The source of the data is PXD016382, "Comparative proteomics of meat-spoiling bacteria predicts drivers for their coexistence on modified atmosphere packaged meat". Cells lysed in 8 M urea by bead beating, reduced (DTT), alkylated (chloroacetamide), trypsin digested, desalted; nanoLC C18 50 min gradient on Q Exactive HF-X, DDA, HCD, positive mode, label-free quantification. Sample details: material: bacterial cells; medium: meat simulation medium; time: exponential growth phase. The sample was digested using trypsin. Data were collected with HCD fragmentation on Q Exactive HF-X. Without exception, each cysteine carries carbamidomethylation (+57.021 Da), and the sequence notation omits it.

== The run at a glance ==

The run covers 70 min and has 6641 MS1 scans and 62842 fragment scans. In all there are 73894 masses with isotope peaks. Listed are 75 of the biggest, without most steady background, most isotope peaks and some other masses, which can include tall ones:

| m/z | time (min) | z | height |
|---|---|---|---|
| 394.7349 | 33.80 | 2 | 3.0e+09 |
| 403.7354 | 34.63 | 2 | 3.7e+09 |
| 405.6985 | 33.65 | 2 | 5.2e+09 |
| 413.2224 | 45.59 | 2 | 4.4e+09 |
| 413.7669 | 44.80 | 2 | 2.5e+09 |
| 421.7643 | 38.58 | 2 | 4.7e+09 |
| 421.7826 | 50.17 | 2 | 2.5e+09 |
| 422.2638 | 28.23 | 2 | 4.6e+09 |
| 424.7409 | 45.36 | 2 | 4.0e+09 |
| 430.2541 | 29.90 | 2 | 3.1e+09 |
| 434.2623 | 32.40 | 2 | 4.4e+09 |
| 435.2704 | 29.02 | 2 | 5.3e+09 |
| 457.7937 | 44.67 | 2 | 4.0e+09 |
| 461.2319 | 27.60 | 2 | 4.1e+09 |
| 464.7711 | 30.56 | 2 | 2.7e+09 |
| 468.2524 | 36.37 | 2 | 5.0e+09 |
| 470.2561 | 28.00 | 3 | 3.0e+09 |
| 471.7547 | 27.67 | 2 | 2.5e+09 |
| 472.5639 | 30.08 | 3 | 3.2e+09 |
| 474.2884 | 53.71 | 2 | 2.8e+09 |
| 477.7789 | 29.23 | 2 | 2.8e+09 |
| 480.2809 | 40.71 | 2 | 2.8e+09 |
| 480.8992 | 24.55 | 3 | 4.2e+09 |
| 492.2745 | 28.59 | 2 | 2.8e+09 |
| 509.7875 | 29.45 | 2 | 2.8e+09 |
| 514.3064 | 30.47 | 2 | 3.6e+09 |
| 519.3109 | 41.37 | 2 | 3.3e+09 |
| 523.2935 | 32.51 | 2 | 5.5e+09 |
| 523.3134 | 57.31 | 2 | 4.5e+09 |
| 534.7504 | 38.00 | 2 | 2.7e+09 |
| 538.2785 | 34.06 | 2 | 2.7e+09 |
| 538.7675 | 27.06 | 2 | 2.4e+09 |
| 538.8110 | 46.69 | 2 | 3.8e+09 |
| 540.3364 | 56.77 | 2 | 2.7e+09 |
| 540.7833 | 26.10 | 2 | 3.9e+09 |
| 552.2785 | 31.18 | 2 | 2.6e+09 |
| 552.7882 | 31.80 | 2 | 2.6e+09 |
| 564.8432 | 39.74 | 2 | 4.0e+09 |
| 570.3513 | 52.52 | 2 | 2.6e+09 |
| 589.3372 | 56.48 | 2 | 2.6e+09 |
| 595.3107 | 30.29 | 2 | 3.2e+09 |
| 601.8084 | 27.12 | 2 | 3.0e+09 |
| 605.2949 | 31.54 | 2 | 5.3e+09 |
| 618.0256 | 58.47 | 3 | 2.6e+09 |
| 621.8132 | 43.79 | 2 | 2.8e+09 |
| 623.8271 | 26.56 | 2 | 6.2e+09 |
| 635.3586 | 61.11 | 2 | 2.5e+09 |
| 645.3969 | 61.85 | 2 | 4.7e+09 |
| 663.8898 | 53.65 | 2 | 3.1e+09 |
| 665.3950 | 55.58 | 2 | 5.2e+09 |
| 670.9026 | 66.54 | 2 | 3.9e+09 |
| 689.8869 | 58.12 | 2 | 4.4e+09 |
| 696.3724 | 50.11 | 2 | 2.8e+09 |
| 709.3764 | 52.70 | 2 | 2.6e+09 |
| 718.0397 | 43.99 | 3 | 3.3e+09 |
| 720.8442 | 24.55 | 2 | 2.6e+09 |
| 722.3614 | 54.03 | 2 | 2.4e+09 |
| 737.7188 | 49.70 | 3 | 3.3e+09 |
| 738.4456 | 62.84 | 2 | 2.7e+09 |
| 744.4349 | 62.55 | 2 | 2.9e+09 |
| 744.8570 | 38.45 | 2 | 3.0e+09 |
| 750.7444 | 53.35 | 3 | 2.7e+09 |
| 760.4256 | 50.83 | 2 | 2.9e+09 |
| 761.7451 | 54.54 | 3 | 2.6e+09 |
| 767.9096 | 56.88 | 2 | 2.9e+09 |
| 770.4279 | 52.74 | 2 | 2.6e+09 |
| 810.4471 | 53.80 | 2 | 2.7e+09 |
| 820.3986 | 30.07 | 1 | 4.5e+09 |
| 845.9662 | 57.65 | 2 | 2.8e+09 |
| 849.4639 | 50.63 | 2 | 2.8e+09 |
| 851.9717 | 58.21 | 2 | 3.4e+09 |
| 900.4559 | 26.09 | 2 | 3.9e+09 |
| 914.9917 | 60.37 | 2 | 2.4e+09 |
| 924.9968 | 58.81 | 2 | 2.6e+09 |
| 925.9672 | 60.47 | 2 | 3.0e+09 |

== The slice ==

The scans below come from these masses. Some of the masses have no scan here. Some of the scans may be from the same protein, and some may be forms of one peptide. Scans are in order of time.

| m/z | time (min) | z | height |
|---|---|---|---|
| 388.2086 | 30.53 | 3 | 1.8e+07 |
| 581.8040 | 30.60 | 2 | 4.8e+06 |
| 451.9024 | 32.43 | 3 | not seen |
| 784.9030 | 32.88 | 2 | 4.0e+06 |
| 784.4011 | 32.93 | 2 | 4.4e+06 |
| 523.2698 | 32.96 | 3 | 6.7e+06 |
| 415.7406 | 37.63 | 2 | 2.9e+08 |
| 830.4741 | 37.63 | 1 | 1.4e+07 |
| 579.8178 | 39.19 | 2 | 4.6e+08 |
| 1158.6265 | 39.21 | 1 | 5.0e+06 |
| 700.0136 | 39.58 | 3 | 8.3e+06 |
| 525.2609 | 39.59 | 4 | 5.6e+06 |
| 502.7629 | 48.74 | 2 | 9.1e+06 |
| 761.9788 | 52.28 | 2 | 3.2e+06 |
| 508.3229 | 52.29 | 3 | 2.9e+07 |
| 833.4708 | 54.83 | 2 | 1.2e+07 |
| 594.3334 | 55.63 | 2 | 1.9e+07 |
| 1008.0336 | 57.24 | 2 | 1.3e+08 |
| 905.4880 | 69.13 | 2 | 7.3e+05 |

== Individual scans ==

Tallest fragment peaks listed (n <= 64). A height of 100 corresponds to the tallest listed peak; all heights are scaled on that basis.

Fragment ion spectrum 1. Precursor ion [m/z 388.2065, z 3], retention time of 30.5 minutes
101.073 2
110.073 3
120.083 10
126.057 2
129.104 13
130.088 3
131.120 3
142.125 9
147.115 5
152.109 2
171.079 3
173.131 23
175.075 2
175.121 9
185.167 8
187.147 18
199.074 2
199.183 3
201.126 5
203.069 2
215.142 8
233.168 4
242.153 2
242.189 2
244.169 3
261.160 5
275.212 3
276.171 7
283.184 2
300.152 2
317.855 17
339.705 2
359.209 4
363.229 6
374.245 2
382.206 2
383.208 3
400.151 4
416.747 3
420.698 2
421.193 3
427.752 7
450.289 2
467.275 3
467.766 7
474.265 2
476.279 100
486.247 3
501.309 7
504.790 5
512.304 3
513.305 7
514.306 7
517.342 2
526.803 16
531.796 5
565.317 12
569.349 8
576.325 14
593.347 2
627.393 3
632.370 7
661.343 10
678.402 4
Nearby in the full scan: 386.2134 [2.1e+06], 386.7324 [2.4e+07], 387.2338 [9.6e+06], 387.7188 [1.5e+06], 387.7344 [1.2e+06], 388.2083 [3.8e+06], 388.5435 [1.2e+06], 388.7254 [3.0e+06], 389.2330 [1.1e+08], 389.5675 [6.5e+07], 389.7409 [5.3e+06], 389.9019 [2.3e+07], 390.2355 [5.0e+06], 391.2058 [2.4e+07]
Assigned peaks:
- a1+, 101.073
- y1-H2O+, 129.104
- y1-NH3+, 130.088
- y1+, 147.115
- b2-NH3+, 199.074
- y2+, 275.212
- p-H2O+++, 382.206
- b4-H2O+, 400.151
- y7++, 416.747
- y8++, 474.265
- y4+, 517.342
- y5+, 632.370
Candidate peptides:
1. QSDSLDELKK (prob. 90%)

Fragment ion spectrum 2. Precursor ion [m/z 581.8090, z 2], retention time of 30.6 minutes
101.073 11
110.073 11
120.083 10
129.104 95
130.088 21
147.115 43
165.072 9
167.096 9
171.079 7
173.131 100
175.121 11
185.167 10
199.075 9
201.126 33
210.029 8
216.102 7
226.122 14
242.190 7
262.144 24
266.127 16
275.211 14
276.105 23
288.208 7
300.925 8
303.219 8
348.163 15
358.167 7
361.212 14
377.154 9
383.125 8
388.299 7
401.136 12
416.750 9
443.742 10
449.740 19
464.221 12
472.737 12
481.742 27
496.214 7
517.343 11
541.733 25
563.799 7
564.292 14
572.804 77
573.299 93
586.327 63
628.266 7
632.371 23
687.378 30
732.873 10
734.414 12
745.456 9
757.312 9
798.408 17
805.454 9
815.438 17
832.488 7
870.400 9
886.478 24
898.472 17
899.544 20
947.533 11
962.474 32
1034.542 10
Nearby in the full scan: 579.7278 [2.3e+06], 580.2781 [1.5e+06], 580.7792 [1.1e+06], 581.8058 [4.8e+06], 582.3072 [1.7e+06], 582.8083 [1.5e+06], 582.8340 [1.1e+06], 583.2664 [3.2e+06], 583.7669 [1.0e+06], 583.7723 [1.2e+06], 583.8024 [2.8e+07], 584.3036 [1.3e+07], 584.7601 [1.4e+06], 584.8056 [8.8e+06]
The same neutral mass as scan 1, in a different charge state and at about the same time. Recurring here: that scan's y1+, y2+, y4+, y5+ and y7++.
Assigned peaks:
- a1+, 101.073
- y1-H2O+, 129.104
- y1-NH3+, 130.088
- y1+, 147.115
- b2-NH3+, 199.075
- b2+, 216.102
- y2+, 275.211
- int(LDE), 358.167
- y3+, 388.299
- b4-NH3+, 401.136
- y7++, 416.750
- y4+, 517.343
- p-H2O++, 572.804
- p-NH3++, 573.299
- b6-H2O+, 628.266
- y5+, 632.371
- y6+, 745.456
- b7-H2O+, 757.312
- y7+, 832.488
- b8-H2O+, 870.400
- y8+, 947.533
- y9+, 1034.542
Candidate peptides:
1. QSDSLDELKK (prob. 99%)
Apparently also in the isolation window: SIM[Oxidation]QTPQVDK/2 at m/z 581.80, with b2+ 201.126, y2+ 262.144, b3+ 348.163, y3+ 361.212, y5+ 586.327, y6+ 687.378, y7+ 815.438, y8+ 962.474

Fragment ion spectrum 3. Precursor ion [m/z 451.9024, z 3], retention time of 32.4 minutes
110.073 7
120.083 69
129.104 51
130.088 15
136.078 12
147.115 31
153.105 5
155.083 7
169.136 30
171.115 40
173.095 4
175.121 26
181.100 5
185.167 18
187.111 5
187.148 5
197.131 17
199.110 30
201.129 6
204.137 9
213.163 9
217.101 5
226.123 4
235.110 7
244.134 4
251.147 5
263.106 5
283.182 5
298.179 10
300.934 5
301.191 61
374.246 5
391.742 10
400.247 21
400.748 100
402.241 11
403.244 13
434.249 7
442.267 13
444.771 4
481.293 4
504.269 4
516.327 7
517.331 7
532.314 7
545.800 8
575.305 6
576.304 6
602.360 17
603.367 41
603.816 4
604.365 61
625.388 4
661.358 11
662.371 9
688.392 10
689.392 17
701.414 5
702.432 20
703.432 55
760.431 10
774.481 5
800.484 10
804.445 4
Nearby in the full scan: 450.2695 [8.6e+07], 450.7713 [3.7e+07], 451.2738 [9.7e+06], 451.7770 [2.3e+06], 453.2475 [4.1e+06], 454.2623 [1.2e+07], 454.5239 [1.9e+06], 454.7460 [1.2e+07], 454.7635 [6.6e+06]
Assigned peaks:
- immonium F, 120.083
- y1-H2O+, 129.104
- y1-NH3+, 130.088
- y1+, 147.115
- a2+, 235.110
- b2+, 263.106
- y4+, 374.246
- y9++, 444.771
- y6+, 532.314
- y11++, 545.800
- y7+, 661.358
- y8+, 760.431
Candidate peptides:
1. FDSDKVESAGGIK via the M+1 peak (prob. 90%)

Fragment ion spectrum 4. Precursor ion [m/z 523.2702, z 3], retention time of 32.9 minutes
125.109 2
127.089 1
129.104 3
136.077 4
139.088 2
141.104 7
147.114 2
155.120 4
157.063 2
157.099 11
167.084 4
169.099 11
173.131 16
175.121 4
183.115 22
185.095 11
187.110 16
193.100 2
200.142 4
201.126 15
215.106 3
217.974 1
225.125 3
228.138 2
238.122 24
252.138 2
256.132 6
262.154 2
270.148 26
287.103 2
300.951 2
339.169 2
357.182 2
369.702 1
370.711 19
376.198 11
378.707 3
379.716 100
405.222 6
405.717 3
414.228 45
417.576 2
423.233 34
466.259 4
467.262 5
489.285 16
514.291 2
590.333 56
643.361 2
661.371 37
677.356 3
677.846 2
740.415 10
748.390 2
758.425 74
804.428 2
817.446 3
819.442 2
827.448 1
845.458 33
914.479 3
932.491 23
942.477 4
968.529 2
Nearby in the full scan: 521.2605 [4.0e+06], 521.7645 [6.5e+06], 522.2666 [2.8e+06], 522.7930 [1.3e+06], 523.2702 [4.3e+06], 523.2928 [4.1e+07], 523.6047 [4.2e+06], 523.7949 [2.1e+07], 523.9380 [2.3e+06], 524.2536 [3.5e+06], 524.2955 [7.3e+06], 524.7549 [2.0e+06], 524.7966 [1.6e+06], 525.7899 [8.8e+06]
Assigned peaks:
- y1+, 175.121
- a2+, 187.110
- b2+, 215.106
- y6++, 370.711
- y5+, 643.361
- y12++, 677.356
- y6+, 740.415
- y8+, 968.529
Candidate peptides:
1. DVNGDVEVPKNPER (prob. 90%)
Apparently also in the isolation window: LSSPATLNSR/2 at m/z 523.29, with b2+ 201.126, y2+ 262.154, y3+ 376.198, y4+ 489.285, y5+ 590.333, y6+ 661.371, y7+ 758.425, y8+ 845.458, y9+ 932.491

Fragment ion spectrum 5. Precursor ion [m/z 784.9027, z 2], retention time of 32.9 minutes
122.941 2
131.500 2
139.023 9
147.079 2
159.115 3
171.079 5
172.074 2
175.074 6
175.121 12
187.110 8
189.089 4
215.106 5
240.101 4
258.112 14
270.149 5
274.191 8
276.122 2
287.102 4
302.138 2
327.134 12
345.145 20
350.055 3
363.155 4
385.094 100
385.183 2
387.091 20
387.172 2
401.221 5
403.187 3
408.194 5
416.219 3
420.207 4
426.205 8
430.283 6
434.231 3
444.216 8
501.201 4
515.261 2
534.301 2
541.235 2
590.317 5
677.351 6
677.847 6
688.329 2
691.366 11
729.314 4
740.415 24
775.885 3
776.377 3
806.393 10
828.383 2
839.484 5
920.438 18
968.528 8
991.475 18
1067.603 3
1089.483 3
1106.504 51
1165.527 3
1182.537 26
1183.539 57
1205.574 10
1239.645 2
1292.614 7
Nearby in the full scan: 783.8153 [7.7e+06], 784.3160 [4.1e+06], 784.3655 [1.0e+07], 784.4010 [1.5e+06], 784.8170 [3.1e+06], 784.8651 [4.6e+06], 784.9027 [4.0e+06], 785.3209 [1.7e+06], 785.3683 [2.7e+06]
Assigned peaks:
- y1+, 175.121
- a2+, 187.110
- b2+, 215.106
- y3+, 401.221
- b5+, 501.201
- y4+, 515.261
- y9++, 534.301
- y12++, 677.351
- y12++ 13C, 677.847
- b7+, 729.314
- y6+, 740.415
- p-NH3++, 775.885
- b8+, 828.383
- y7+, 839.484
- y8+, 968.528
- y9+, 1067.603
- y11+, 1239.645
Candidate peptides:
1. DVNGDVEVPKNPER via the M+1 peak (prob. 99%)

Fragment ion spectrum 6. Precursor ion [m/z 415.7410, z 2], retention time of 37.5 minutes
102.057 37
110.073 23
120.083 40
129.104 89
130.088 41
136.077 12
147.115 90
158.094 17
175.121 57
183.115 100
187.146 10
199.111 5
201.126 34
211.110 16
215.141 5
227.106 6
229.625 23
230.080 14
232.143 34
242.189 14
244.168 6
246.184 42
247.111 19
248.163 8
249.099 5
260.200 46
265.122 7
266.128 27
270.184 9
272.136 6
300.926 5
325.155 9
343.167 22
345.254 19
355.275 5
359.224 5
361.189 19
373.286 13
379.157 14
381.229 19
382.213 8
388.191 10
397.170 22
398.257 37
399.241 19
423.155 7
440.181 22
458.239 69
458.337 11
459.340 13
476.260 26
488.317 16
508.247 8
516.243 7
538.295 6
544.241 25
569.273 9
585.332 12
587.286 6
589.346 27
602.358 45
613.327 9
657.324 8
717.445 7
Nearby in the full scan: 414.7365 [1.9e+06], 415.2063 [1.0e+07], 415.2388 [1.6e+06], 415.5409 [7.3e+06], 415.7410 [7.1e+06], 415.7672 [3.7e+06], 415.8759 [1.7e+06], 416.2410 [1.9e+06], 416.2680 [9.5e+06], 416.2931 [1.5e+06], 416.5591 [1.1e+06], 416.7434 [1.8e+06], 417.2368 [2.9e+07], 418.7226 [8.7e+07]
Assigned peaks:
- a1+, 102.057
- y1-H2O+, 129.104
- y1-NH3+, 130.088
- y1+, 147.115
- a2+, 201.126
- b2-H2O+, 211.110
- y2-H2O+, 242.189
- y2+, 260.200
- b3-H2O+, 325.155
- b3+, 343.167
- y3-H2O+, 355.275
- y3+, 373.286
- b4-H2O+, 440.181
- y4+, 488.317
- y5-NH3+, 585.332
- y5+, 602.358
Candidate peptides:
1. EVNDILK (prob. 99%)

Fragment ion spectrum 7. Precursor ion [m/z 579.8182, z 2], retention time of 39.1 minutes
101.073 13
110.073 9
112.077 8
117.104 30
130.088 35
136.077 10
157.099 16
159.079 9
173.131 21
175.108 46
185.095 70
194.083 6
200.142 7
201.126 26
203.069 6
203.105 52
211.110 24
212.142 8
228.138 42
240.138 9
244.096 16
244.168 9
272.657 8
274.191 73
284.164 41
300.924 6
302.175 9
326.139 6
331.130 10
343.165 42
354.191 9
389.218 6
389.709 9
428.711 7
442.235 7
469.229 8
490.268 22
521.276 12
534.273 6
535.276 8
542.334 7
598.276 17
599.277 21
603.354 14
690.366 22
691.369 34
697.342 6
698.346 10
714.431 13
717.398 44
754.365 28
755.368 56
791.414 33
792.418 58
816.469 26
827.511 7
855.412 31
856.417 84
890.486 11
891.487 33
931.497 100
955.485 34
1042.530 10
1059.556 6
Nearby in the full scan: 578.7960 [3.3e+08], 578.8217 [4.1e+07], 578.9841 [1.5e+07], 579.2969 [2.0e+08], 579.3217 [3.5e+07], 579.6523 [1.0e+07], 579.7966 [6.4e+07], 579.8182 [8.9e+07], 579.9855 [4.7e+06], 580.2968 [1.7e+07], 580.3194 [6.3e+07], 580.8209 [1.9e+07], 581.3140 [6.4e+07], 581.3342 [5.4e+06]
Assigned peaks:
- immonium Q, 101.073
- a2+, 200.142
- b2-NH3+, 211.110
- b2+, 228.138
- y2+, 274.191
- b3-NH3+, 326.139
- b3+, 343.165
- y3+, 389.218
- b4+, 442.235
- y4+, 490.268
- y9-H2O++, 521.276
- y5+, 603.354
- y6+, 717.398
- y7+, 816.469
- y8+, 931.497
- y9-NH3+, 1042.530
- y9+, 1059.556
Candidate peptides:
1. VQDVNITDVR (prob. 99%)

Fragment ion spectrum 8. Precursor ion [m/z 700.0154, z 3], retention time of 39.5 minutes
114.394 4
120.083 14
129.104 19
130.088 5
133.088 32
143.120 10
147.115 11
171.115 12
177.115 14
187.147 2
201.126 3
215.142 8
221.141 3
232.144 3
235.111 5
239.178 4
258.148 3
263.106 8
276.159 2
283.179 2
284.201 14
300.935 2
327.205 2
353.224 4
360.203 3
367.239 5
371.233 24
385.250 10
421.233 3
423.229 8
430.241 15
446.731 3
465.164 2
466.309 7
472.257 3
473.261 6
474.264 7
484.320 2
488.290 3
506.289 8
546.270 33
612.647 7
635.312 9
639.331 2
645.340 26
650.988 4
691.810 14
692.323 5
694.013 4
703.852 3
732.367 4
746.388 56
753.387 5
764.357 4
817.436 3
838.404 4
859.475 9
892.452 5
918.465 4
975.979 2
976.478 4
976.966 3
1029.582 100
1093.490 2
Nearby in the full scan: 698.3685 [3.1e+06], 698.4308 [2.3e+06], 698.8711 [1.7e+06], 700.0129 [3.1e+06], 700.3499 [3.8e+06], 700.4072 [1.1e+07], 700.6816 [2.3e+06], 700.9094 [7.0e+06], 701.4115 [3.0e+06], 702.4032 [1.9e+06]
Assigned peaks:
- immonium F, 120.083
- y1-H2O+, 129.104
- y1-NH3+, 130.088
- y1+, 147.115
- a2+, 235.111
- y2-H2O+, 258.148
- b2+, 263.106
- y2+, 276.159
- y3+, 423.229
- y7++, 446.731
- b4+, 465.164
- y17+++, 612.647
- y5+, 635.312
- y12++, 639.331
- y18+++, 650.988
- p-H2O+++, 694.013
- y13++, 703.852
- b14++, 732.367
- y14++, 753.387
- y6+, 764.357
- y15++, 817.436
- b16++, 838.404
- y7+, 892.452
- y17++, 918.465
- y18++, 975.979
- y18++ 13C, 976.478
- b11+, 1093.490
Candidate peptides:
1. FDSDKVESAGGIKEPDFEK (prob. 99%)

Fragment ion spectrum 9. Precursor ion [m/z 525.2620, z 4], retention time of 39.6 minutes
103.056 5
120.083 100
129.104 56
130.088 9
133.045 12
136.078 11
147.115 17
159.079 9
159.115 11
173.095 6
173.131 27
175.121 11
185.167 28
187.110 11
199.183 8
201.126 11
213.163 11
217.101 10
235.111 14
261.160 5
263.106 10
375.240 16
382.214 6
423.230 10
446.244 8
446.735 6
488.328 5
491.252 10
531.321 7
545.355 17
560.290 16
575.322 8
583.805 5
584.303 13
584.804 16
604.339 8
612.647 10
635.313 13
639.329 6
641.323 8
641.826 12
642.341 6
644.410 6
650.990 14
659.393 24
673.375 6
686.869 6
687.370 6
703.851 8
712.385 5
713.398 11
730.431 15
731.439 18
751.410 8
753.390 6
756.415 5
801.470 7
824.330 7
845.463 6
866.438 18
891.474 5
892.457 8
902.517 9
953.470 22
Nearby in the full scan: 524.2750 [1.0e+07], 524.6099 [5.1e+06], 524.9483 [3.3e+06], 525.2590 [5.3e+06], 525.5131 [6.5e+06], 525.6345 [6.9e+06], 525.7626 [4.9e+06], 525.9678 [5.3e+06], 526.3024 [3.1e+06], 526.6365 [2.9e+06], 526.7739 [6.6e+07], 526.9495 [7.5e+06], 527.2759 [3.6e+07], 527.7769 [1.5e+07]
Same neutral mass as scan 8, in a different charge state and at about the same time. Shared peaks include that scan's y5+, y7+, y7++, y12++, y13++, y14++, y17+++ and y18+++.
Assigned peaks:
- immonium F, 120.083
- y1-H2O+, 129.104
- y1-NH3+, 130.088
- y1+, 147.115
- a2+, 235.111
- b2+, 263.106
- y3+, 423.230
- y7++, 446.735
- y10++, 560.290
- y17+++, 612.647
- y5+, 635.313
- y12++, 639.329
- y18+++, 650.990
- y13++, 703.851
- y14++, 753.390
- y16-NH3++, 866.438
- y7+, 892.457
Candidate peptides:
1. FDSDKVESAGGIKEPDFEK (prob. 99%)
Apparently also in the isolation window: KYPNGITAANGLTVR/3 at m/z 525.63, with y1+ 175.121, y3+ 375.240, y4+ 488.328, y6+ 659.393, b6+ 673.375, y7+ 730.431, y8+ 801.470, b8+ 845.463, y9+ 902.517

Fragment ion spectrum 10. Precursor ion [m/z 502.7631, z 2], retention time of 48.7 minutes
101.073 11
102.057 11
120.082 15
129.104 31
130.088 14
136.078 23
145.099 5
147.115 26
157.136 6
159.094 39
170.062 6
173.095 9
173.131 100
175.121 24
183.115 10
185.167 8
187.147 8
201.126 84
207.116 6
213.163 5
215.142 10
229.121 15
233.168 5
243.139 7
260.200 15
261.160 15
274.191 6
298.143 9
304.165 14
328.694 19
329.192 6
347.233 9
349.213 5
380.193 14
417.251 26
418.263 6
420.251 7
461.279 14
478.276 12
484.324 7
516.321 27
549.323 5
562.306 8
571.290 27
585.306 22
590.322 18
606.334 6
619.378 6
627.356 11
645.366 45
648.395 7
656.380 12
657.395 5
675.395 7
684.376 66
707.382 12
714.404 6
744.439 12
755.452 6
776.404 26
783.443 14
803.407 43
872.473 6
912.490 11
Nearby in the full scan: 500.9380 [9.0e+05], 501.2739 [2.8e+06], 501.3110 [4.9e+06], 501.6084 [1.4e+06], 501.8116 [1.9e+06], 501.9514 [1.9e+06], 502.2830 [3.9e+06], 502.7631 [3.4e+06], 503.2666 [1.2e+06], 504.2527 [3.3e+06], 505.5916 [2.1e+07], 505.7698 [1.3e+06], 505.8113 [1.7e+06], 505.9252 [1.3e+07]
Assigned peaks:
- immonium E, 102.057
- y1-H2O+, 129.104
- y1-NH3+, 130.088
- y1+, 147.115
- immonium W, 159.094
- a2+, 201.126
- b2+, 229.121
- y2+, 261.160
- y6-NH3++, 380.193
- y4+, 461.279
- y5+, 590.322
- y6+, 776.404
Candidate peptides:
1. DLWESINK (prob. 98%)
Apparently also in the isolation window: ARVEEVLTWATTK/3 at m/z 501.95, with y3+ 349.213, y4+ 420.251, b5+ 585.306, y5+ 606.334, b6+ 684.376, y6+ 707.382

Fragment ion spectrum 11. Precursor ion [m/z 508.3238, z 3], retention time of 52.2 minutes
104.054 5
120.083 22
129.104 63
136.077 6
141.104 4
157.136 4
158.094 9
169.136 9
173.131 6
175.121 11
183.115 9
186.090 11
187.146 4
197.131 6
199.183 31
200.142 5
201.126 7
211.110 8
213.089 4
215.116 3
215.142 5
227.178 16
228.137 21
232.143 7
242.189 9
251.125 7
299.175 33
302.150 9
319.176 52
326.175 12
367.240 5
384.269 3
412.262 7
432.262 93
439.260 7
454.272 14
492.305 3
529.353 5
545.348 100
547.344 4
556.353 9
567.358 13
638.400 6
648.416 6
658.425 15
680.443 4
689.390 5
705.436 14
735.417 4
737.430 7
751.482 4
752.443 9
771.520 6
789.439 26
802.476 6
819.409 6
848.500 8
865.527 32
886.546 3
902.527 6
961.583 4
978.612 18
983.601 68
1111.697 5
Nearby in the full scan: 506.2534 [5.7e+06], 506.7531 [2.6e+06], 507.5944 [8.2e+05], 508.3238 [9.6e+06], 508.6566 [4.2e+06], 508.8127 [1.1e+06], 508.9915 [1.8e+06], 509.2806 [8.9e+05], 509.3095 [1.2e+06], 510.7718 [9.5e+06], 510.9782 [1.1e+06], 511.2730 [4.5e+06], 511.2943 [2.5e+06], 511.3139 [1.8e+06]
Assigned peaks:
- y1-NH3+, 158.094
- int(IS-CO), 173.131
- y1+, 175.121
- int(IS-H2O), 183.115
- int(NA), 186.090
- int(LI-CO), 199.183
- a2+, 200.142
- int(IS), 201.126
- b2-NH3+, 211.110
- int(PD), 213.089
- y2-NH3+, 215.116
- int(LI), 227.178
- b2+, 228.137
- y2+, 232.143
- int(LK), 242.189
- b3+, 299.175
- y3-NH3+, 302.150
- y3+, 319.176
- int(PDL), 326.175
- b4+, 412.262
- y4+, 432.262
- int(PDLI), 439.260
- int(LKPD), 454.272
- y9++, 492.305
- y5+, 545.348
- y10-H2O++, 547.344
- y10++, 556.353
- y12++, 648.416
- y13++, 705.436
- b7-NH3+, 735.417
- b7+, 752.443
- y7+, 771.520
- b8-NH3+, 848.500
- b8+, 865.527
- y8+, 886.546
- b9-NH3+, 961.583
- b9+, 978.612
- y9+, 983.601
- y10+, 1111.697
Candidate peptides:
1. INALKPDLIIISGR (prob. 99%)

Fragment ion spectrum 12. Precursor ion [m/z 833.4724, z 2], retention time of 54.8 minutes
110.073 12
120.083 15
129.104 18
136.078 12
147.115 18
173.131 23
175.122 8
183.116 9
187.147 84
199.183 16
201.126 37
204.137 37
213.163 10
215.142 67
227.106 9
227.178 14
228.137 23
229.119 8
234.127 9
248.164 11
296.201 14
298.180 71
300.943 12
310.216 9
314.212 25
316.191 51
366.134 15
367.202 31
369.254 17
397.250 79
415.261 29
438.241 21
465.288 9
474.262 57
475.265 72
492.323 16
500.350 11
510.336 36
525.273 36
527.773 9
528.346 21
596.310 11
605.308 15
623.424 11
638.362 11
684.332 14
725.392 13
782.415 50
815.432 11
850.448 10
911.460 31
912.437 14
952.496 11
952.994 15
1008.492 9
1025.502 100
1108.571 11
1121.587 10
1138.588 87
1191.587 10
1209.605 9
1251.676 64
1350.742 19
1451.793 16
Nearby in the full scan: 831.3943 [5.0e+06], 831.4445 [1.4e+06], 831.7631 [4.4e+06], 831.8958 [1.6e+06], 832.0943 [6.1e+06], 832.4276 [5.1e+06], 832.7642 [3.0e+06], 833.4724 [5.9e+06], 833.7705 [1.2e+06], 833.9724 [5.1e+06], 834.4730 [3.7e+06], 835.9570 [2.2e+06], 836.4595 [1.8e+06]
Assigned peaks:
- y1-H2O+, 129.104
- immonium Y, 136.078
- y1+, 147.115
- int(TV-CO), 173.131
- int(TV-H2O), 183.116
- a2+, 187.147
- int(LL-CO), 199.183
- int(TV), 201.126
- y2+, 204.137
- int(VL), 213.163
- b2+, 215.142
- int(LL), 227.178
- int(LN), 228.137
- int(LTV-H2O), 296.201
- b3-H2O+, 298.180
- int(LTV), 314.212
- b3+, 316.191
- y3+, 367.202
- b4-H2O+, 397.250
- b4+, 415.261
- y4+, 438.241
- a5+, 500.350
- b5-H2O+, 510.336
- y5+, 525.273
- b5+, 528.346
- b6-H2O+, 623.424
- y6+, 638.362
- y7+, 725.392
- y8+, 782.415
- y9+, 911.460
- y10+, 1025.502
- y11+, 1138.588
- y12+, 1251.676
- y13+, 1350.742
- y14+, 1451.793
Candidate peptides:
1. TLTVLLNEGSLSAYGK (prob. 99%)

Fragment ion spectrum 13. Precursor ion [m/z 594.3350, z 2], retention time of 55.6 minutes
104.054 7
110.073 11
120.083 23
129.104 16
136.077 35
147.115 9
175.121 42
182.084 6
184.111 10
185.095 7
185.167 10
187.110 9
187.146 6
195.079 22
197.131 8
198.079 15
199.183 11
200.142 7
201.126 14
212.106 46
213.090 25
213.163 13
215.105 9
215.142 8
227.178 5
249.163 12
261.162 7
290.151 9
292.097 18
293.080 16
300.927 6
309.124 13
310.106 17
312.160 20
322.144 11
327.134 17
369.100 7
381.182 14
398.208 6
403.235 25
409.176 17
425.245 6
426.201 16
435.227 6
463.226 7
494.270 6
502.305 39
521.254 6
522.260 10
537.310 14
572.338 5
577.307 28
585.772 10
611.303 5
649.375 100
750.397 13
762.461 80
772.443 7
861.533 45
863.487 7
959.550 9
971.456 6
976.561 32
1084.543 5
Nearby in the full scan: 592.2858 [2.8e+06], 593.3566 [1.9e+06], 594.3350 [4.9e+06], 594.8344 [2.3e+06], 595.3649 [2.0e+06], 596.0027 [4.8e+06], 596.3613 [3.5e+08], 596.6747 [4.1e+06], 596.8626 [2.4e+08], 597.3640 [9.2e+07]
Assigned peaks:
- immonium F, 120.083
- y1+, 175.121
- a2+, 184.111
- int(PD-CO), 185.095
- int(VL-CO), 185.167
- int(DV-CO), 187.110
- b2-NH3+, 195.079
- b2+, 212.106
- int(PD), 213.090
- int(VL), 213.163
- int(DV), 215.105
- int(LF), 261.162
- y2+, 290.151
- b3-H2O+, 309.124
- b3-NH3+, 310.106
- int(PDV), 312.160
- b3+, 327.134
- a4+, 398.208
- y3+, 403.235
- b4-NH3+, 409.176
- int(PDVL), 425.245
- b4+, 426.201
- y4+, 502.305
- b5-NH3+, 522.260
- y9++, 537.310
- y5+, 649.375
- y6+, 762.461
- y7+, 861.533
- y8+, 976.561
Candidate peptides:
1. NPDVLFVIDR (prob. 99%)

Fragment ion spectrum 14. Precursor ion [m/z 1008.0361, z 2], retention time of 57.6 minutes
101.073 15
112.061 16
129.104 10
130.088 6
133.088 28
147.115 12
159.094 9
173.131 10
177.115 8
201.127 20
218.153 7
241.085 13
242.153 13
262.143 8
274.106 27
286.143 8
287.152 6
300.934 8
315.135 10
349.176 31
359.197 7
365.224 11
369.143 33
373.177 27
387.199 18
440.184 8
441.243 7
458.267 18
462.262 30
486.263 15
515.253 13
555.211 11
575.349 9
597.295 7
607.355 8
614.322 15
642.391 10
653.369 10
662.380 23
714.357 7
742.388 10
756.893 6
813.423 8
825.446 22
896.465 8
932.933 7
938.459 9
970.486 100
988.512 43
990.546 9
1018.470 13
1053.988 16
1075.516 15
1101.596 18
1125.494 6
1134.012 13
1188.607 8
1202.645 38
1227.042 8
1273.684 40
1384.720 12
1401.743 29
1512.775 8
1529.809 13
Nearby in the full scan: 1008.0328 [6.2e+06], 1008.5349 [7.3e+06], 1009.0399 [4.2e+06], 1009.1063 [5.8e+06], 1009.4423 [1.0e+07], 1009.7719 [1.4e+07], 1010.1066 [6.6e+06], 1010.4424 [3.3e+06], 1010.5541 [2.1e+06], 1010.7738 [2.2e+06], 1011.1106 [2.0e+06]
Assigned peaks:
- immonium Q, 101.073
- y1-H2O+, 129.104
- y1-NH3+, 130.088
- y1+, 147.115
- a2+, 173.131
- b2+, 201.127
- int(LQ), 242.153
- y2+, 262.143
- int(TGD), 274.106
- int(GDL), 286.143
- y3+, 349.176
- b4+, 373.177
- a5+, 458.267
- y4+, 462.262
- b5+, 486.263
- y5+, 575.349
- b6-NH3+, 597.295
- b6+, 614.322
- y6+, 662.380
- b7+, 742.388
- y13-NH3++, 756.893
- b8+, 813.423
- y7+, 825.446
- b9-H2O+, 896.465
- y8+, 988.512
- y9+, 1101.596
- y10+, 1202.645
- y11+, 1273.684
- y12-NH3+, 1384.720
- y12+, 1401.743
- y13-NH3+, 1512.775
- y13+, 1529.809
Candidate peptides:
1. VTGDLQQATIYYSILSDK (prob. 99%)

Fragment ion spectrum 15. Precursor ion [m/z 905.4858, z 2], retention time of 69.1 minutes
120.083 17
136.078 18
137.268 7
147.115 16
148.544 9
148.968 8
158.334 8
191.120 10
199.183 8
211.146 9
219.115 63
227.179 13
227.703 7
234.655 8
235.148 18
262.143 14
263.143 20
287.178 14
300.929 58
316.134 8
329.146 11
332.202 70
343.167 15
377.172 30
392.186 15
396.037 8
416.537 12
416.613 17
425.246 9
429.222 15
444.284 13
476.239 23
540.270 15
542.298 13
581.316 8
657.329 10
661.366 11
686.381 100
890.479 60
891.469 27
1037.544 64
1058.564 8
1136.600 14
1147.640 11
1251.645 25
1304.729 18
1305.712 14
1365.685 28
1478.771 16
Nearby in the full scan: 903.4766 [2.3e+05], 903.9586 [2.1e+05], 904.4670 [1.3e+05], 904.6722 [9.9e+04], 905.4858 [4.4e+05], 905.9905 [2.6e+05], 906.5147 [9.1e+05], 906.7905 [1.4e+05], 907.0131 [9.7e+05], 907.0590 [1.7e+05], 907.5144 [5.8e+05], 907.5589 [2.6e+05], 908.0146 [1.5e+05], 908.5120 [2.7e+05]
Assigned peaks:
- immonium F, 120.083
- y1+, 147.115
- a2+, 191.120
- int(IL-CO), 199.183
- int(PL), 211.146
- b2+, 219.115
- int(IL), 227.179
- y2+, 262.143
- b3+, 332.202
- int(LND), 343.167
- y3+, 377.172
- int(PLVD), 425.246
- y4+, 476.239
- int(PLVDD), 540.270
- b6-NH3+, 657.329
- y6+, 686.381
- y8+, 890.479
- y9+, 1037.544
- y11+, 1251.645
- y12+, 1365.685
- y13+, 1478.771
Candidate peptides:
1. FAILNDVFGFPLVDDK (prob. 99%)

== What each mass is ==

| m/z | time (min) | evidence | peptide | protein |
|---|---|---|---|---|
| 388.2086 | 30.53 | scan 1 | QSDSLDELKK | Siderophore ABC transporter substrate-binding protein (A0AAW9K2Z2) |
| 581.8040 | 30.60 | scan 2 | QSDSLDELKK | Siderophore ABC transporter substrate-binding protein (A0AAW9K2Z2) |
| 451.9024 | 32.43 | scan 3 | FDSDKVESAGGIK via the M+1 peak | Siderophore ABC transporter substrate-binding protein (A0AAW9K2Z2) |
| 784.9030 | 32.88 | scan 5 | DVNGDVEVPKNPER via the M+1 peak | Siderophore ABC transporter substrate-binding protein (A0AAW9K2Z2) |
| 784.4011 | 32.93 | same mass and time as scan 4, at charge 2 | DVNGDVEVPKNPER | Siderophore ABC transporter substrate-binding protein (A0AAW9K2Z2) |
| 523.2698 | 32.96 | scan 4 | DVNGDVEVPKNPER | Siderophore ABC transporter substrate-binding protein (A0AAW9K2Z2) |
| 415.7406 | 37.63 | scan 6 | EVNDILK | rbfA |
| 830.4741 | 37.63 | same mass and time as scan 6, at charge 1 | EVNDILK | rbfA |
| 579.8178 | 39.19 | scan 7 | VQDVNITDVR | rbfA |
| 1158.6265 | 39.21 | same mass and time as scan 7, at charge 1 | VQDVNITDVR | rbfA |
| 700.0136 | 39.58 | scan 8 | FDSDKVESAGGIKEPDFEK | Siderophore ABC transporter substrate-binding protein (A0AAW9K2Z2) |
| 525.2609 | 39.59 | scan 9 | FDSDKVESAGGIKEPDFEK | Siderophore ABC transporter substrate-binding protein (A0AAW9K2Z2) |
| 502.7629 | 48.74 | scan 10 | DLWESINK | Siderophore ABC transporter substrate-binding protein (A0AAW9K2Z2) |
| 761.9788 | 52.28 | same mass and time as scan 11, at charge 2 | INALKPDLIIISGR | Siderophore ABC transporter substrate-binding protein (A0AAW9K2Z2) |
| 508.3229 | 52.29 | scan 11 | INALKPDLIIISGR | Siderophore ABC transporter substrate-binding protein (A0AAW9K2Z2) |
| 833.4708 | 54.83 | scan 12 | TLTVLLNEGSLSAYGK | Siderophore ABC transporter substrate-binding protein (A0AAW9K2Z2) |
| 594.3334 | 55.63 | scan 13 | NPDVLFVIDR | Siderophore ABC transporter substrate-binding protein (A0AAW9K2Z2) |
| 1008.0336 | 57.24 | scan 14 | VTGDLQQATIYYSILSDK | rbfA |
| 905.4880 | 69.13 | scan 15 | FAILNDVFGFPLVDDK | Siderophore ABC transporter substrate-binding protein (A0AAW9K2Z2) |

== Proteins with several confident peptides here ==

- Scans 1, 2, 3, 4, 5, 8, 9, 10, 11, 12, 13 and 15: 9 peptides of Siderophore ABC transporter substrate-binding protein (RAK27_16225, A0AAW9K2Z2). These scans cover residues 47-60, 96-138, 151-158, 198-213, 217-232 and 251-260 of its 320 residues.
- Scans 6, 7 and 14: 3 peptides of Ribosome-binding factor A (rbfA, A0AAW9JWV3). These scans cover residues 16-22 and 30-57 of its 115 residues.